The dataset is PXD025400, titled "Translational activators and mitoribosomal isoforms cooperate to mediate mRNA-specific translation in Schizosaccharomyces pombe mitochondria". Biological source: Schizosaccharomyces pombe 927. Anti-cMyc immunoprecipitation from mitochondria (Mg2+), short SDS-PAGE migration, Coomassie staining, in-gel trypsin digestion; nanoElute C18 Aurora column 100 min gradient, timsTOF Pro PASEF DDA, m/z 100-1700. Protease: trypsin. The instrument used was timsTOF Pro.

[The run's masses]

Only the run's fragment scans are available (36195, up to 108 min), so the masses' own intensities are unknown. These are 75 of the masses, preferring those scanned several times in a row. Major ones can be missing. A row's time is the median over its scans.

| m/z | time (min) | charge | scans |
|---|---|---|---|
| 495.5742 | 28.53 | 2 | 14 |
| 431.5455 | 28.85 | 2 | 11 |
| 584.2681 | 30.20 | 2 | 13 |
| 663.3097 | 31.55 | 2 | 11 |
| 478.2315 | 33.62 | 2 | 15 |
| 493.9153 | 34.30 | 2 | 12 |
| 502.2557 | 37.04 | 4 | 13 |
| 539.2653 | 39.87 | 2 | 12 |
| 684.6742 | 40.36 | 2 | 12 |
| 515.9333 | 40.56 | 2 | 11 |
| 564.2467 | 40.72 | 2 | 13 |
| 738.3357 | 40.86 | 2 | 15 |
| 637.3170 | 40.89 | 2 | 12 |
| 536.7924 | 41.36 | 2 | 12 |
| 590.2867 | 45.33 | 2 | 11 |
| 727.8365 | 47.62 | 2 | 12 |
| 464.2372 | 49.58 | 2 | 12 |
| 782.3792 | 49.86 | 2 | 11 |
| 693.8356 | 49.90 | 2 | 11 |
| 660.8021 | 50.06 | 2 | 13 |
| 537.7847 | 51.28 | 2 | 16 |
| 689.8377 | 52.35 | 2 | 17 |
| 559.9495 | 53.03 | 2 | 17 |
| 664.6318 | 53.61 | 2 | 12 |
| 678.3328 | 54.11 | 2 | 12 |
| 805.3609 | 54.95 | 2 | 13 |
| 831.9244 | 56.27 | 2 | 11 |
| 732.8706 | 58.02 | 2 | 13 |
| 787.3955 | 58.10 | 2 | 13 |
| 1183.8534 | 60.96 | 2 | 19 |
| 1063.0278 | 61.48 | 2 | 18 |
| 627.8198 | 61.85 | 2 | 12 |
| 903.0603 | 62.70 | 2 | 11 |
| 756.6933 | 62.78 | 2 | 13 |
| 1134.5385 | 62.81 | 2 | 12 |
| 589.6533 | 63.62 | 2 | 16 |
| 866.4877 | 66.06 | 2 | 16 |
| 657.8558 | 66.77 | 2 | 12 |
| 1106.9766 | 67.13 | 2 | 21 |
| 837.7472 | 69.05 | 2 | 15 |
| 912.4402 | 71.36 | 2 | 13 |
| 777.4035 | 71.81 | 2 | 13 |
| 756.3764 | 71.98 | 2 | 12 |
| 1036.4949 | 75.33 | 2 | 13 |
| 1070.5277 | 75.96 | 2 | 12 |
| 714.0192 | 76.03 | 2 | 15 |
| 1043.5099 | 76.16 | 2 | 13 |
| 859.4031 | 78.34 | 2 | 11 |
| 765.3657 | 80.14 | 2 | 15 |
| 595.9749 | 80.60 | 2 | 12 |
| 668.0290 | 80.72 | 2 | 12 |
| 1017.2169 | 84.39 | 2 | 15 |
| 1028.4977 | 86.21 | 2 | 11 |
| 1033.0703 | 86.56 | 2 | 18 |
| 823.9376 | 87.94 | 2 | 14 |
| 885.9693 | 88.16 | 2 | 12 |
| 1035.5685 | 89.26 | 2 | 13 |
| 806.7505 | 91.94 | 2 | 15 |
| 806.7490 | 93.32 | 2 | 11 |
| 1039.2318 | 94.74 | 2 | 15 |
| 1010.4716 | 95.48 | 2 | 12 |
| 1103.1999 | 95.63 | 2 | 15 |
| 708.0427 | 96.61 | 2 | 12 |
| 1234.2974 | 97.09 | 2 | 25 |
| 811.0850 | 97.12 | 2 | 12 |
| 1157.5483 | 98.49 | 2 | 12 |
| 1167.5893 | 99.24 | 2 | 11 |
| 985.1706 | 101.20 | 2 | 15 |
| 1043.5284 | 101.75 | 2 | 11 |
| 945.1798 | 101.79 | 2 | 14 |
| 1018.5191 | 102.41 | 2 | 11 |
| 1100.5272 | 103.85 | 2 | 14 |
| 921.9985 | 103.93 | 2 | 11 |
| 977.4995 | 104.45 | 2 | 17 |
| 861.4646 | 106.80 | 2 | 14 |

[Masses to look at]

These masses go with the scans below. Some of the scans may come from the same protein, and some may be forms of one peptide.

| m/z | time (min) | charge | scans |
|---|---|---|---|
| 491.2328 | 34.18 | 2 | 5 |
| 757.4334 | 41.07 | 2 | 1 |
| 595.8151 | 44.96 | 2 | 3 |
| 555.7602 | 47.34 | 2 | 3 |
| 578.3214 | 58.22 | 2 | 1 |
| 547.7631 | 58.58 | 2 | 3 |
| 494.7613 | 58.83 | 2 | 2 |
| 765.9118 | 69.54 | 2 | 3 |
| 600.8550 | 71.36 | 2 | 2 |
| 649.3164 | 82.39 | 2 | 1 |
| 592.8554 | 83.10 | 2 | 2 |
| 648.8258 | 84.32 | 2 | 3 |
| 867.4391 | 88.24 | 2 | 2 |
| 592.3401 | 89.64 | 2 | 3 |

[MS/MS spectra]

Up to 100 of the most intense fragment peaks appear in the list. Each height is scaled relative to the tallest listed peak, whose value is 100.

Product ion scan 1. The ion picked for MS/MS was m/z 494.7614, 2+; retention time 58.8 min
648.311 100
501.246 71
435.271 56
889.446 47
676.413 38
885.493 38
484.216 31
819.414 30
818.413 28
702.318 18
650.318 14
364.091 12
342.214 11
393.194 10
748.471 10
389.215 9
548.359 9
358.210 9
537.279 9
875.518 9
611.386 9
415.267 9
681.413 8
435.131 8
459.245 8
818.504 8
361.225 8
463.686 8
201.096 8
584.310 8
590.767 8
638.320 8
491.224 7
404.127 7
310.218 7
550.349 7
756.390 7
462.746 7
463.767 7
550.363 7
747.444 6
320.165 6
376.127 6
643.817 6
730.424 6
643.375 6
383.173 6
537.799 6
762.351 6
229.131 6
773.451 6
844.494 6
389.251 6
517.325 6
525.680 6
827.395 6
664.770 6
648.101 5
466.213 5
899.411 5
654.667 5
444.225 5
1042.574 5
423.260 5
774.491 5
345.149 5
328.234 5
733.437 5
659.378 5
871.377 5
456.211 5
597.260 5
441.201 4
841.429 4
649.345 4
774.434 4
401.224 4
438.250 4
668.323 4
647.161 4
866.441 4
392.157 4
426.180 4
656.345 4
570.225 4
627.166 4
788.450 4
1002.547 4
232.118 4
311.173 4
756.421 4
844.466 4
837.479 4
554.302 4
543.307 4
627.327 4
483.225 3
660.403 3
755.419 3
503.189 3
Fragment assignments: 444.225 = y4, 501.246 = y5 +G, 648.311 = y6 +F, 818.413 = y8 +GL, 889.446 = y9 +A, 483.225 = y5-18, 484.216 = y5-17
ID: VAGLFGPGDR, firm

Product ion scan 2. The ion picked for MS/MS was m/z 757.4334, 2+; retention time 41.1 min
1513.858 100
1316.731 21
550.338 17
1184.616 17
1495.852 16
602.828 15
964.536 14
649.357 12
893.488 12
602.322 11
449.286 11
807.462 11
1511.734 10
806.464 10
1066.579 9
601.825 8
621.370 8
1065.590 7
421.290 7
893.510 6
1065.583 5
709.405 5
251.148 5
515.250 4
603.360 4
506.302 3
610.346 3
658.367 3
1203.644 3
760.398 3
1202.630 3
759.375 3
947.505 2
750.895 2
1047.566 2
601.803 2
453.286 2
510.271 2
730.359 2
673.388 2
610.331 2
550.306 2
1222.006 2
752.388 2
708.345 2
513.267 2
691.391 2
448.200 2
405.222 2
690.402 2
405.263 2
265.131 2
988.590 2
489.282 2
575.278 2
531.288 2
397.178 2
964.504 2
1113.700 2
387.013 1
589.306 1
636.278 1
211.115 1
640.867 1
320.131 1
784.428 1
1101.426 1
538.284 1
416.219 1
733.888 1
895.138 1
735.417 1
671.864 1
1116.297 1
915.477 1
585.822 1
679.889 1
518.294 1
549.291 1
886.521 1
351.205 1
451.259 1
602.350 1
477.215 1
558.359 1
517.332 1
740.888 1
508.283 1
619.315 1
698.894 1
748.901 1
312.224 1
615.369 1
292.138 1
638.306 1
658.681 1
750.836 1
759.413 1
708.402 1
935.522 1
Fragment assignments: 610.346 = y5, 709.405 = y6 +V, 806.464 = y7 +P, 893.488 = y8 +S, 964.536 = y9 +A, 1065.583 = y10 +T, 1202.630 = y11 +H, 601.825 = y11^2+, 658.367 = y12^2+ +I, 312.224 = b3 +VVI, 449.286 = b4 +H, 550.338 = b5 +T, 621.370 = b6 +A, 708.402 = b7 +S, 947.505 = y9-17, 1047.566 = y10-18, 1184.616 = y11-18, 649.357 = y12-18^2+, 698.894 = y13-18^2+, 603.360 = b6-18, 690.402 = b7-18, 886.521 = b9-18, 421.290 = a4, 1513.858 = prec, 602.322 = y11^2+ 13C, 602.828 = y11^2+ 13C2
ID: VVIHTASPVHNLAR, firm

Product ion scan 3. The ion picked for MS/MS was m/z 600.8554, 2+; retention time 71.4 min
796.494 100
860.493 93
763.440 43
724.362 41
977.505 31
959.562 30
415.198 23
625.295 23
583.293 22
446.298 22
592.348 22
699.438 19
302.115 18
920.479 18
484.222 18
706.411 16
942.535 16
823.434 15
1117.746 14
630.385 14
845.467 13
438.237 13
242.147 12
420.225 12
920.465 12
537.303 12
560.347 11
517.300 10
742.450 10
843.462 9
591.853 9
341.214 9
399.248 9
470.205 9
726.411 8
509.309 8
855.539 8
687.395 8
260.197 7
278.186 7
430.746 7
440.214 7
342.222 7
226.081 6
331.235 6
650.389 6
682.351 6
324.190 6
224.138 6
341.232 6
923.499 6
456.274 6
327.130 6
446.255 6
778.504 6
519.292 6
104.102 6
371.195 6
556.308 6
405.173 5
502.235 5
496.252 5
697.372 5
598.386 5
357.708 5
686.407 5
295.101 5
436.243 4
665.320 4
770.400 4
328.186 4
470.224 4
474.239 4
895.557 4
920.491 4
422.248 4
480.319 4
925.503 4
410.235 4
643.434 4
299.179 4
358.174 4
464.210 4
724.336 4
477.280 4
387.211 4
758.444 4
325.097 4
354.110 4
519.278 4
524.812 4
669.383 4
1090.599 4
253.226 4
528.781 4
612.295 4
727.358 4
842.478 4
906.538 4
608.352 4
Fragment assignments: 260.197 = y2 +LK, 446.298 = y4 +SV, 706.411 = y6 +M(+15.99)L, 763.440 = y7 +G, 860.493 = y8 +P, 430.746 = y8^2+, 959.562 = y9 +V, 242.147 = b2 +QL, 341.214 = b3 +V, 699.438 = y7-64, 796.494 = y8-64, 842.478 = y8-18, 843.462 = y8-17, 895.557 = y9-64, 942.535 = y9-17, 224.138 = b2-18, 324.190 = b3-17, 477.280 = b5-18, 625.295 = b6-17, 923.499 = b9-18, 591.853 = prec-18^2+, 592.348 = prec-17^2+, 302.115 = internal-PGM(+15.99), 415.198 = internal-PGM(+15.99)L, 502.235 = internal-PGM(+15.99)LS
ID: QLVPGM(+15.99)LSVLK, firm

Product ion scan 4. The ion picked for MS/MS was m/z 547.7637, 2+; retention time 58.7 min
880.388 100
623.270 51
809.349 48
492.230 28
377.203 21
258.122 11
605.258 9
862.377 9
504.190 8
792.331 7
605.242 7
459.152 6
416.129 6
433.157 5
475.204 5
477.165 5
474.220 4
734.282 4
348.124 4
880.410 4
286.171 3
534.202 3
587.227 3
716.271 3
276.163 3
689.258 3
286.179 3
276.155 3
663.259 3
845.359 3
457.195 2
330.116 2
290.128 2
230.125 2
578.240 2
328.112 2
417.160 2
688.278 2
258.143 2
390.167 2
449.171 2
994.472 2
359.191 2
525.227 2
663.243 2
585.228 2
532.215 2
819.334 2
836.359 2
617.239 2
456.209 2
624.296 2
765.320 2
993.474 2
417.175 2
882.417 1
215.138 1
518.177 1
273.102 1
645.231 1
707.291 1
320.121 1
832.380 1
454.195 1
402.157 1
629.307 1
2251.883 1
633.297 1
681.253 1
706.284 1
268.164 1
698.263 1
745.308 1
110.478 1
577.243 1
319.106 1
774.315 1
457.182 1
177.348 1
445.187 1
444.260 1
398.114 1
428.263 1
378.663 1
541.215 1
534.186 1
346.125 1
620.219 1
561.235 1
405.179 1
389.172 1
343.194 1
Fragment assignments: 276.155 = y2 +EK, 377.203 = y3 +T, 492.230 = y4 +D, 623.270 = y5 +M, 809.349 = y6 +W, 405.179 = y6^2+, 880.388 = y7 +A, 993.474 = y8 +L, 215.138 = b2 +TL, 286.179 = b3 +A, 258.143 = y2-18, 359.191 = y3-18, 474.220 = y4-18, 475.204 = y4-17, 605.258 = y5-18, 792.331 = y6-17, 862.377 = y7-18, 268.164 = b3-18, 258.122 = internal-AW, 328.112 = internal-DTE-18, 346.125 = internal-DTE, 348.124 = internal-MDT, 433.157 = internal-WMD, 477.165 = internal-MDTE, 504.190 = internal-AWMD, 534.202 = internal-WMDT, 994.472 = y8 13C
ID: TLAWMDTEK, firm

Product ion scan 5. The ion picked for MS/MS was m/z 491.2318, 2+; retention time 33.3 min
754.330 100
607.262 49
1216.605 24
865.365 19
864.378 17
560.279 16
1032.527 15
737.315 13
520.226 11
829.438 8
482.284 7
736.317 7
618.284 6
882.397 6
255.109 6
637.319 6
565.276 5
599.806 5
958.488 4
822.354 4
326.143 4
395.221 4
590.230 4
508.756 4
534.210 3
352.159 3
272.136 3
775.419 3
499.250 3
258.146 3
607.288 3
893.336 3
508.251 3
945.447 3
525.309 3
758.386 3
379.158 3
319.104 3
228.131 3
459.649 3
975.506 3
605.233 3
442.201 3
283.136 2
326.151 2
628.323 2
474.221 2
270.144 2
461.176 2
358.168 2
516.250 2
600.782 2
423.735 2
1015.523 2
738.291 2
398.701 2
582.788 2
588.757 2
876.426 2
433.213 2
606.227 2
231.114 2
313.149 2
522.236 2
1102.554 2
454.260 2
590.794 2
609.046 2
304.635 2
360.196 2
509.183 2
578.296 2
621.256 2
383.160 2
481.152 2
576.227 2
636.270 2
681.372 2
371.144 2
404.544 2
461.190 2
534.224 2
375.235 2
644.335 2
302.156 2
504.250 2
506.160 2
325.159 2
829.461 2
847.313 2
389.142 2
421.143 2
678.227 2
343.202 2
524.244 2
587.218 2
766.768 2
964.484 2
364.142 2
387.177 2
Fragment assignments: 360.196 = y3 +ANR, 520.226 = y4 +C(+57.02), 607.262 = y5 +S, 754.330 = y6 +F, 882.397 = y7 +Q, 228.131 = b2 +VQ, 272.136 = y2-17, 590.230 = y5-17, 736.317 = y6-18, 737.315 = y6-17, 864.378 = y7-18, 865.365 = y7-17, 605.233 = b5-17, 319.104 = internal-SC(+57.02)A
ID: VQFSC(+57.02)ANR, firm

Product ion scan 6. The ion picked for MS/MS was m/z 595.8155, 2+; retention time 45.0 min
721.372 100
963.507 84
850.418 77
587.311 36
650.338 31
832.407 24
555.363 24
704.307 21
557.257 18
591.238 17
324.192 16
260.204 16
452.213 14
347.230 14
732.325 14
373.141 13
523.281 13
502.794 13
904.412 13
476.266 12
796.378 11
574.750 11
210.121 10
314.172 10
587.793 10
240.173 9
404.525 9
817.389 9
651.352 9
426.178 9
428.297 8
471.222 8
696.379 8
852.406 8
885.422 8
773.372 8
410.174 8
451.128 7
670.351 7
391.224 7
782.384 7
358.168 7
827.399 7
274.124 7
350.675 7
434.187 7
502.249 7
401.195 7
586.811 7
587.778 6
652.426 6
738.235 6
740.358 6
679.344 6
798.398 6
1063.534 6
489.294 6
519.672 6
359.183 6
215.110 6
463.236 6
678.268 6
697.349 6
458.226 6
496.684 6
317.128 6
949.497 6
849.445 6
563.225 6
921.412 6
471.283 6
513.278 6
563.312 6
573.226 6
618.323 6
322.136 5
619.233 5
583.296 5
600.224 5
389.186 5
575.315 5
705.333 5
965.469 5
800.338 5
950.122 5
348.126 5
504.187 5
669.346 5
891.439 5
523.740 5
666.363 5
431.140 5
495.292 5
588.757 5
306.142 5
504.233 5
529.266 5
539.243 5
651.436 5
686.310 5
Fragment assignments: 347.230 = y3 +SLK, 476.266 = y4 +E, 563.312 = y5 +S, 650.338 = y6 +S, 721.372 = y7 +A, 850.418 = y8 +E, 963.507 = y9 +L, 832.407 = y8-18, 210.121 = b2-18, 324.192 = b3-17, 523.281 = b5-18, 697.349 = b7-18, 586.811 = prec-18^2+, 587.311 = prec-17^2+, 314.172 = internal-LEA
ID: QVLEASSESLK, firm

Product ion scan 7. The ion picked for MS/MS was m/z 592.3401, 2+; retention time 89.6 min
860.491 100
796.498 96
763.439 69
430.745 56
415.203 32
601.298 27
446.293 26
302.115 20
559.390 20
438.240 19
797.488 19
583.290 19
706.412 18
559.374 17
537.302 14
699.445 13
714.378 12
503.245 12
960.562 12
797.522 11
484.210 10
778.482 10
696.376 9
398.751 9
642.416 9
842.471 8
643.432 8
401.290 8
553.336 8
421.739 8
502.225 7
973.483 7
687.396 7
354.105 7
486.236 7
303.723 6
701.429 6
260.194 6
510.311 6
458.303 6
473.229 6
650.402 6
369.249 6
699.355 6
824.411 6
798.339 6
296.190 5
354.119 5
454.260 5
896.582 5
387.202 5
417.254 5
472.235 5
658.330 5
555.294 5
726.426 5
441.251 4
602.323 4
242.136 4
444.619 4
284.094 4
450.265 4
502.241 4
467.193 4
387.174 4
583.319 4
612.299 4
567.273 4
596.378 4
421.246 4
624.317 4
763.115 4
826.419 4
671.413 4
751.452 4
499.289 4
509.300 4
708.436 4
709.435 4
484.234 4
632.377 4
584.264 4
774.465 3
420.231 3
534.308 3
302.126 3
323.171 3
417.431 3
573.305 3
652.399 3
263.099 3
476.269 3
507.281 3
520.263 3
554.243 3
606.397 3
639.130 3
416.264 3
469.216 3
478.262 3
Against scan 3, this peptide measures about 17.03 Da lighter. The peaks in common include scan 3's y2, y4, y6, y7, y8 and y8^2+.
Fragment assignments: 260.194 = y2 +LK, 446.293 = y4 +SV, 559.374 = y5 +L, 706.412 = y6 +M(+15.99), 763.439 = y7 +G, 860.491 = y8 +P, 430.745 = y8^2+, 421.246 = b4, 478.262 = b5 +G, 642.416 = y6-64, 842.471 = y8-18, 421.739 = y8-18^2+, 296.190 = a3, 450.265 = a5, 302.115 = internal-PGM(+15.99), 601.298 = internal-PGM(+15.99)LSV
ID: (-17.03)-QLVPGM(+15.99)LSVLK, firm

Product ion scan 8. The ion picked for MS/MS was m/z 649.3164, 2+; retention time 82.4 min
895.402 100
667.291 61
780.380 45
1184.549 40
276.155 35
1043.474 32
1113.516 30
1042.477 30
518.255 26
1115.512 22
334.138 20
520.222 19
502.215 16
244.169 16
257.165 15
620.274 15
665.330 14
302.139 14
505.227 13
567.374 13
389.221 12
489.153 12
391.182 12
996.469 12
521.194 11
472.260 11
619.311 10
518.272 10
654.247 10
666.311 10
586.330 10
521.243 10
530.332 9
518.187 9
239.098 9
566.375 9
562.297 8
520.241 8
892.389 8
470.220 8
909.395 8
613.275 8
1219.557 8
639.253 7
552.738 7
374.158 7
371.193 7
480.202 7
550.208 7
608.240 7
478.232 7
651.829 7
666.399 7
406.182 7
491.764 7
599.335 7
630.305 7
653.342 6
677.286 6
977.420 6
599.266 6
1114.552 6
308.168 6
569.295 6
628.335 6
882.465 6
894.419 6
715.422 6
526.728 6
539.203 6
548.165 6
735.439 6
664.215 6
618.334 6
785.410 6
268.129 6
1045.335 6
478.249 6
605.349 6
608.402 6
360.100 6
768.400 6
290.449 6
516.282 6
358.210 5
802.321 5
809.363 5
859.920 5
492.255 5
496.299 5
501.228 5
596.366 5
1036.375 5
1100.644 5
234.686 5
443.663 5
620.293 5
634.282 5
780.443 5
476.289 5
Fragment assignments: 276.155 = y2 +EK, 391.182 = y3 +N(+0.98), 520.222 = y4 +E, 667.291 = y5 +F, 780.380 = y6 +L, 895.402 = y7 +D, 1042.477 = y8 +F, 1113.516 = y9 +A, 1184.549 = y10 +A, 518.255 = b5, 374.158 = y3-17, 502.215 = y4-18, 334.138 = internal-AFD, 505.227 = internal-DLFE, 1043.474 = y8 13C
ID: IAAFDLFEN(+0.98)EK, firm

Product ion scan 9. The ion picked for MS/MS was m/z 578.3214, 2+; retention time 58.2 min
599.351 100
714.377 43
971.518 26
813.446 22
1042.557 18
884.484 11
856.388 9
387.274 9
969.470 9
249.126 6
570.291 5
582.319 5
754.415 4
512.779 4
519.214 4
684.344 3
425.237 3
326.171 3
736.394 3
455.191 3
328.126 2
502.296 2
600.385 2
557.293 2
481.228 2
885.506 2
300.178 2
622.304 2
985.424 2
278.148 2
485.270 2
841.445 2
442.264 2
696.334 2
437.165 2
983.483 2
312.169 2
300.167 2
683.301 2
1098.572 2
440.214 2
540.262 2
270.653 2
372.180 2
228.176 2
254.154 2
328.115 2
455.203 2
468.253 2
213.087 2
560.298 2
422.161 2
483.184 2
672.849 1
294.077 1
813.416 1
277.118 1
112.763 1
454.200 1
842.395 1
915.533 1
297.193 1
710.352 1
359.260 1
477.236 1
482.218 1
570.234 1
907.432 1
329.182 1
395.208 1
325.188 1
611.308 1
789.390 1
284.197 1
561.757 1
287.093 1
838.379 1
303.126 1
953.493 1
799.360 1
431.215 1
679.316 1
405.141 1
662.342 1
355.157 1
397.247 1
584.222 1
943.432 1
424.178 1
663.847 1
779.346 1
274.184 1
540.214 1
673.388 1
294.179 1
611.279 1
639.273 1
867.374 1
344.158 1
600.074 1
Fragment assignments: 274.184 = y2 +VR, 387.274 = y3 +L, 502.296 = y4 +D, 599.351 = y5 +P, 300.178 = y5^2+, 714.377 = y6 +D, 813.446 = y7 +V, 884.484 = y8 +A, 971.518 = y9 +S, 1042.557 = y10 +A, 442.264 = b5, 557.293 = b6 +D, 485.270 = y4-17, 582.319 = y5-17, 953.493 = y9-18, 512.779 = y10-18^2+, 254.154 = b3-18, 325.188 = b4-18, 213.087 = internal-DP, 326.171 = internal-PDL, 328.115 = internal-DPD, 329.182 = internal-ASAV, 425.237 = internal-PDLV
ID: IASAVDPDLVR, firm
Looks chimeric with: WIGDNPYYK [z=2] - 570.291 = y4, 799.360 = y6, 856.388 = y7, 969.470 = y8

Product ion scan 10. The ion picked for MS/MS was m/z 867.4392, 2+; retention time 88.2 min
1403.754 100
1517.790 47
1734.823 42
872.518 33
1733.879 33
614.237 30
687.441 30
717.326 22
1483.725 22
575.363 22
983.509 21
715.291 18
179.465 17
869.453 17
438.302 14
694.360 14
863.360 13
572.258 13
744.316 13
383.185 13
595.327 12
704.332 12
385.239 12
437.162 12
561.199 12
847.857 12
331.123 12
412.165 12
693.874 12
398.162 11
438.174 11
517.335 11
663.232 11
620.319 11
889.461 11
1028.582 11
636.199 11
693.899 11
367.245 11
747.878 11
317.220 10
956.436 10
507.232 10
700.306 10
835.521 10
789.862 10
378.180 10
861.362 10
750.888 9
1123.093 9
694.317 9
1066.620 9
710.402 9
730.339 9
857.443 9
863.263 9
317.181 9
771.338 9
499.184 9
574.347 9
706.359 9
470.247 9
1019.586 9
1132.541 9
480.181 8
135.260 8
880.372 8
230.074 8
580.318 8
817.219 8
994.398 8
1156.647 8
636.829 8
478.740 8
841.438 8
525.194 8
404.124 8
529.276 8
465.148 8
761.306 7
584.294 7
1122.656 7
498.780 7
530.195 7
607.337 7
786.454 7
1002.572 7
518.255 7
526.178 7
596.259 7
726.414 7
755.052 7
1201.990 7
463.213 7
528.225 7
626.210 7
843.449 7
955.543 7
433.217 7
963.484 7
Fragment assignments: 317.220 = y3 +LGK, 517.335 = y5 +SL, 574.347 = y6 +G, 687.441 = y7 +L, 872.518 = y9 +GQ, 1019.586 = y10 +F, 1403.754 = y14, 1517.790 = y15 +N, 331.123 = b3 +TDN, 614.237 = b6 +PDA, 715.291 = b7 +T, 1002.572 = y10-17, 693.874 = y14-17^2+, 750.888 = y15-17^2+, 525.194 = b5-18, 526.178 = b5-17
ID: TDNPDATFGQLGSLLGK, firm

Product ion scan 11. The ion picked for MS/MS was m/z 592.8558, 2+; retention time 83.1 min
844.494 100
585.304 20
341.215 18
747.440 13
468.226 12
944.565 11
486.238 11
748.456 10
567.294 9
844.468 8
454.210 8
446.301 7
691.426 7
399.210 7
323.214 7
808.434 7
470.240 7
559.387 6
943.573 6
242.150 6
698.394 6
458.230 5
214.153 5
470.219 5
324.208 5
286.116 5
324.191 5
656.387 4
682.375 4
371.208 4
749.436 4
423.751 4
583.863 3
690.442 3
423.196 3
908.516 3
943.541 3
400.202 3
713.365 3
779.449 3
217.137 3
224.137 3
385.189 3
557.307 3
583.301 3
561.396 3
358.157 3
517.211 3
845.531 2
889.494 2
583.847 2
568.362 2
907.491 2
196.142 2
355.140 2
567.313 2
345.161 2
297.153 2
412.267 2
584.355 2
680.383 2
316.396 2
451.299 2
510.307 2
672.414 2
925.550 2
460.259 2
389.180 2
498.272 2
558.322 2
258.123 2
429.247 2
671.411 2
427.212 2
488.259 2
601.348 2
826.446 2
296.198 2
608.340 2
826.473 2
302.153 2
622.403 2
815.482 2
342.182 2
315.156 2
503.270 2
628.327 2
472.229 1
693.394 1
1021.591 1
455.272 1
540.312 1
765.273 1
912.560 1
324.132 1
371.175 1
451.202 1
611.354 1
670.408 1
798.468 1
Against scan 3, the neutral mass is about 16.00 Da lighter. The peaks in common include that scan's b2, b3 and y4. Shifted by that mass: that scan's y7 to 747.440, y8 to 844.494, y9 to 943.573.
Fragment assignments: 446.301 = y4, 559.387 = y5 +L, 747.440 = y7 +GM, 844.494 = y8 +P, 943.573 = y9 +V, 242.150 = b2 +QL, 341.215 = b3 +V, 826.446 = b8, 672.414 = y6-18, 826.473 = y8-18, 925.550 = y9-18, 224.137 = b2-18, 323.214 = b3-18, 324.191 = b3-17, 808.434 = b8-18, 907.491 = b9-18, 1021.591 = b10-17, 214.153 = a2, 583.847 = prec-18^2+, 584.355 = prec-17^2+, 302.153 = internal-GML, 385.189 = internal-VPGM, 486.238 = internal-PGMLS, 585.304 = internal-PGMLSV
ID: QLVPGMLSVLK, firm

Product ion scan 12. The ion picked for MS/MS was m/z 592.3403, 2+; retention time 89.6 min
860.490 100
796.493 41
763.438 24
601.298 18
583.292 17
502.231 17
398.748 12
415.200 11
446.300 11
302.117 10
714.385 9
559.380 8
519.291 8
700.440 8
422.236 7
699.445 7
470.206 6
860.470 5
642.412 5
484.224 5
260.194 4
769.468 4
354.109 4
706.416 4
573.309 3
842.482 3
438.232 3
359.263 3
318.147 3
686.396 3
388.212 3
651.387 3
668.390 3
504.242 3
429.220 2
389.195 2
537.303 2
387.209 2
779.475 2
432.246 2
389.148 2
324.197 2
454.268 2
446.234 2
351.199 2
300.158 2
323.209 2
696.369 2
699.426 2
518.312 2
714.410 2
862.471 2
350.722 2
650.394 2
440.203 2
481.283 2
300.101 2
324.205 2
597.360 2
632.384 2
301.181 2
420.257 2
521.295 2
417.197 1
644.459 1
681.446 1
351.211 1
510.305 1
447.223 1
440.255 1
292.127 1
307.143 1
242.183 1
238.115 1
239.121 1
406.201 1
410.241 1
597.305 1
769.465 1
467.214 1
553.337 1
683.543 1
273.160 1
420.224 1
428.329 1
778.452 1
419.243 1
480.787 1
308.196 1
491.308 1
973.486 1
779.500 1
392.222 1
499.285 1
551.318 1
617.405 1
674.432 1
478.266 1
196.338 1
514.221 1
The same precursor as scan 7 and at about the same time. Recurring here: that scan's b5, y2, y4, y5, y6, y7 and y8.
Fragment assignments: 260.194 = y2 +LK, 359.263 = y3 +V, 446.300 = y4 +S, 559.380 = y5 +L, 706.416 = y6 +M(+15.99), 763.438 = y7 +G, 860.490 = y8 +P, 324.197 = b3 +(-17.03)-QLV, 478.266 = b5 +PG, 796.493 = y8-64, 842.482 = y8-18, 422.236 = y8-17^2+, 302.117 = internal-PGM(+15.99), 318.147 = internal-GM(+15.99)L, 415.200 = internal-PGM(+15.99)L, 447.223 = internal-M(+15.99)LSV, 502.231 = internal-PGM(+15.99)LS, 601.298 = internal-PGM(+15.99)LSV
ID: (-17.03)-QLVPGM(+15.99)LSVLK, firm

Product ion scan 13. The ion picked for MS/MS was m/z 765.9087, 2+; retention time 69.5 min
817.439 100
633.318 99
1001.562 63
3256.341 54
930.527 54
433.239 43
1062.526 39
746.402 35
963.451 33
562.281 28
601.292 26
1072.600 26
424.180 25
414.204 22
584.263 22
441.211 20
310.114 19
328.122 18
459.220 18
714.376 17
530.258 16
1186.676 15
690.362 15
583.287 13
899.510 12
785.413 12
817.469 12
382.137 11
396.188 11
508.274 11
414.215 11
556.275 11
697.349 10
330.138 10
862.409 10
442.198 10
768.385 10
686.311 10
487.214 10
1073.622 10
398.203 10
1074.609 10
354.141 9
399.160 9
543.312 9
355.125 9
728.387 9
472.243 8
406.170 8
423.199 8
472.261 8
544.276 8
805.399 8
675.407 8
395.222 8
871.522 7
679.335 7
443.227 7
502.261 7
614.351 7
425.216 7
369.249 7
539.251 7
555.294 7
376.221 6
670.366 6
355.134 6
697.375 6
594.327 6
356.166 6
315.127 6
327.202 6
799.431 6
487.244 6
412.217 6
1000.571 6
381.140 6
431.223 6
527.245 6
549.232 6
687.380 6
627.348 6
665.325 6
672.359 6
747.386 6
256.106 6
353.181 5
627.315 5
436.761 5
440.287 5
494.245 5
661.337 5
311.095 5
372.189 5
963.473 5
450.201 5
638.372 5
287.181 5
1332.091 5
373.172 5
Fragment assignments: 376.221 = y3 +QTK, 433.239 = y4 +G, 562.281 = y5 +E, 633.318 = y6 +A, 746.402 = y7 +L, 817.439 = y8 +A, 930.527 = y9 +L, 1001.562 = y10 +A, 1072.600 = y11 +A, 459.220 = b5, 530.258 = b6 +A, 601.292 = b7 +A, 714.376 = b8 +L, 785.413 = b9 +A, 544.276 = y5-18, 728.387 = y7-18, 799.431 = y8-18, 328.122 = b4-18, 441.211 = b5-18, 583.287 = b7-18, 584.263 = b7-17, 697.349 = b8-17, 768.385 = b9-17, 431.223 = a5, 502.261 = a6, 315.127 = internal-EGQ, 327.202 = internal-AALA, 369.249 = internal-LAAL
ID: GNSSLAALALAEGQTK, firm

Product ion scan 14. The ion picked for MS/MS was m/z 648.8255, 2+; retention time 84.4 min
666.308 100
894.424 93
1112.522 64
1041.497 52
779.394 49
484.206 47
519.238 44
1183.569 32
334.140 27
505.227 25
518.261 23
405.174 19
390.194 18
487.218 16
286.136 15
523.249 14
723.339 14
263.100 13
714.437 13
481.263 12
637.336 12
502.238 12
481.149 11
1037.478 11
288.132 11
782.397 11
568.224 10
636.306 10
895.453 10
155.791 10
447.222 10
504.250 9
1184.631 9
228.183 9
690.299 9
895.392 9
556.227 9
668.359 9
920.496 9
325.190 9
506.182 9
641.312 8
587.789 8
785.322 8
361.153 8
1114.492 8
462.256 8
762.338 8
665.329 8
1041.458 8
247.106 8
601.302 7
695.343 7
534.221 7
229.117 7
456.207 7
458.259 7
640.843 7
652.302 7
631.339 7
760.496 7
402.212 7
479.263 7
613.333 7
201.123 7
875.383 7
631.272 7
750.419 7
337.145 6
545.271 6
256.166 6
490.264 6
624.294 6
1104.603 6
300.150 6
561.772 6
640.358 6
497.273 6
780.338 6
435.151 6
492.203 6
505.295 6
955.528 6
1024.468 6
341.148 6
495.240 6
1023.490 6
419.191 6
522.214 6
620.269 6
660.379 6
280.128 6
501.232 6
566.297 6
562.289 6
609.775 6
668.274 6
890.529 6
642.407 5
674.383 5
Against scan 8, the neutral mass is about 0.98 Da lighter. Recurring here: that scan's b5. Moved by the same mass: that scan's y3 to 390.194, y4 to 519.238, y5 to 666.308, y6 to 779.394, y7 to 894.424.
Fragment assignments: 390.194 = y3 +NEK, 519.238 = y4 +E, 666.308 = y5 +F, 779.394 = y6 +L, 894.424 = y7 +D, 1041.497 = y8 +F, 1112.522 = y9 +A, 1183.569 = y10 +A, 256.166 = b3 +IAA, 518.261 = b5 +FD, 631.339 = b6 +L, 501.232 = y4-18, 1023.490 = y8-18, 1024.468 = y8-17, 613.333 = b6-18, 490.264 = a5, 334.140 = internal-AFD, 405.174 = internal-AAFD, 447.222 = internal-AFDL, 505.227 = internal-DLFE
ID: IAAFDLFENEK, firm

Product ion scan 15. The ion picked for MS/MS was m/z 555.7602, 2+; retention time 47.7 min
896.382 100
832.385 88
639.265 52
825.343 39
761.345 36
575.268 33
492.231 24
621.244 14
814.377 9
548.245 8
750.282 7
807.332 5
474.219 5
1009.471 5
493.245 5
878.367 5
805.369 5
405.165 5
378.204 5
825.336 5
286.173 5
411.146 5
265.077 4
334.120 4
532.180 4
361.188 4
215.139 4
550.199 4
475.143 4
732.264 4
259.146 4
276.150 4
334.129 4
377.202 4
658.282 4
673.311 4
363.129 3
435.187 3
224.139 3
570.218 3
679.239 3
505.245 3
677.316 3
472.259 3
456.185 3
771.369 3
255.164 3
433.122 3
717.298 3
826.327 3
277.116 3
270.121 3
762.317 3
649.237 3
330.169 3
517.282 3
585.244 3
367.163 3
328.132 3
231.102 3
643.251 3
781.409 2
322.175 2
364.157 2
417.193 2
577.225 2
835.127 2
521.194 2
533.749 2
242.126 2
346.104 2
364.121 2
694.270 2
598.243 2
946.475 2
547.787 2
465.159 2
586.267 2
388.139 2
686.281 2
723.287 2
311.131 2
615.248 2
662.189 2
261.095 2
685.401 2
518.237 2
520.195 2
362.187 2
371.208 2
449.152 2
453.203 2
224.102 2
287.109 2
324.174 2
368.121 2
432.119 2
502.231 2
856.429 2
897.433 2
Relative to scan 4, the neutral mass is about 15.99 Da heavier. Recurring here: scan 4's b2, b3, y2, y3 and y4. Moved by the same mass: that scan's y5 to 639.265, y6 to 825.343, y7 to 896.382, y8 to 1009.471.
Fragment assignments: 276.150 = y2 +EK, 377.202 = y3 +T, 492.231 = y4 +D, 639.265 = y5 +M(+15.99), 825.343 = y6 +W, 896.382 = y7 +A, 1009.471 = y8 +L, 505.245 = y8^2+, 215.139 = b2 +TL, 286.173 = b3 +A, 472.259 = b4 +W, 474.219 = y4-18, 575.268 = y5-64, 621.244 = y5-18, 311.131 = y5-18^2+, 761.345 = y6-64, 807.332 = y6-18, 832.385 = y7-64, 878.367 = y7-18, 771.369 = b7-64, 334.120 = internal-WM(+15.99), 371.208 = internal-LAW, 449.152 = internal-WM(+15.99)D, 550.199 = internal-WM(+15.99)DT
ID: TLAWM(+15.99)DTEK, firm

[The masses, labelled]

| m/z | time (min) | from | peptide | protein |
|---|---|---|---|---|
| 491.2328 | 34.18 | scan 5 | VQFSC(+57.02)ANR | erg26 |
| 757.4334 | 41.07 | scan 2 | VVIHTASPVHNLAR | erg26 |
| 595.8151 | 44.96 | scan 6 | QVLEASSESLK | erg26 |
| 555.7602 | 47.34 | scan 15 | TLAWM(+15.99)DTEK | erg26 |
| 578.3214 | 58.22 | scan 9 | IASAVDPDLVR | SPAC19A8.14 |
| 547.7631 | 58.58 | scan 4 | TLAWMDTEK | erg26 |
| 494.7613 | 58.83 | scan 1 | VAGLFGPGDR | erg26 |
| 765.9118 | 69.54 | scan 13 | GNSSLAALALAEGQTK | SPAC19A8.14 |
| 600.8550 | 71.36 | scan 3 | QLVPGM(+15.99)LSVLK | erg26 |
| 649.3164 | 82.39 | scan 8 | IAAFDLFEN(+0.98)EK | erg26 |
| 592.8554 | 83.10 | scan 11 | QLVPGMLSVLK | erg26 |
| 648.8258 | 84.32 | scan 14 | IAAFDLFENEK | erg26 |
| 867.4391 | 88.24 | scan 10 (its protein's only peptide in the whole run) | TDNPDATFGQLGSLLGK | nhp6 (rests on one peptide) |
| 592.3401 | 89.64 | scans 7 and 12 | (-17.03)-QLVPGM(+15.99)LSVLK | erg26 |

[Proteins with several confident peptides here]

- Scans 1, 2, 3, 4, 5, 6, 7, 8, 11, 12, 14 and 15: 7 peptides of Sterol-4-alpha-carboxylate 3-dehydrogenase erg26, decarboxylating (erg26, O43050). These scans cover residues 30-40, 73-86, 154-164, 170-190, 297-304 and 330-338 of its 340 residues.
- Scans 9 and 13: 2 peptides of Probable peptidyl-tRNA hydrolase 2 (SPAC19A8.14, O13830). These scans cover residues 77-92 and 122-132 of its 205 residues.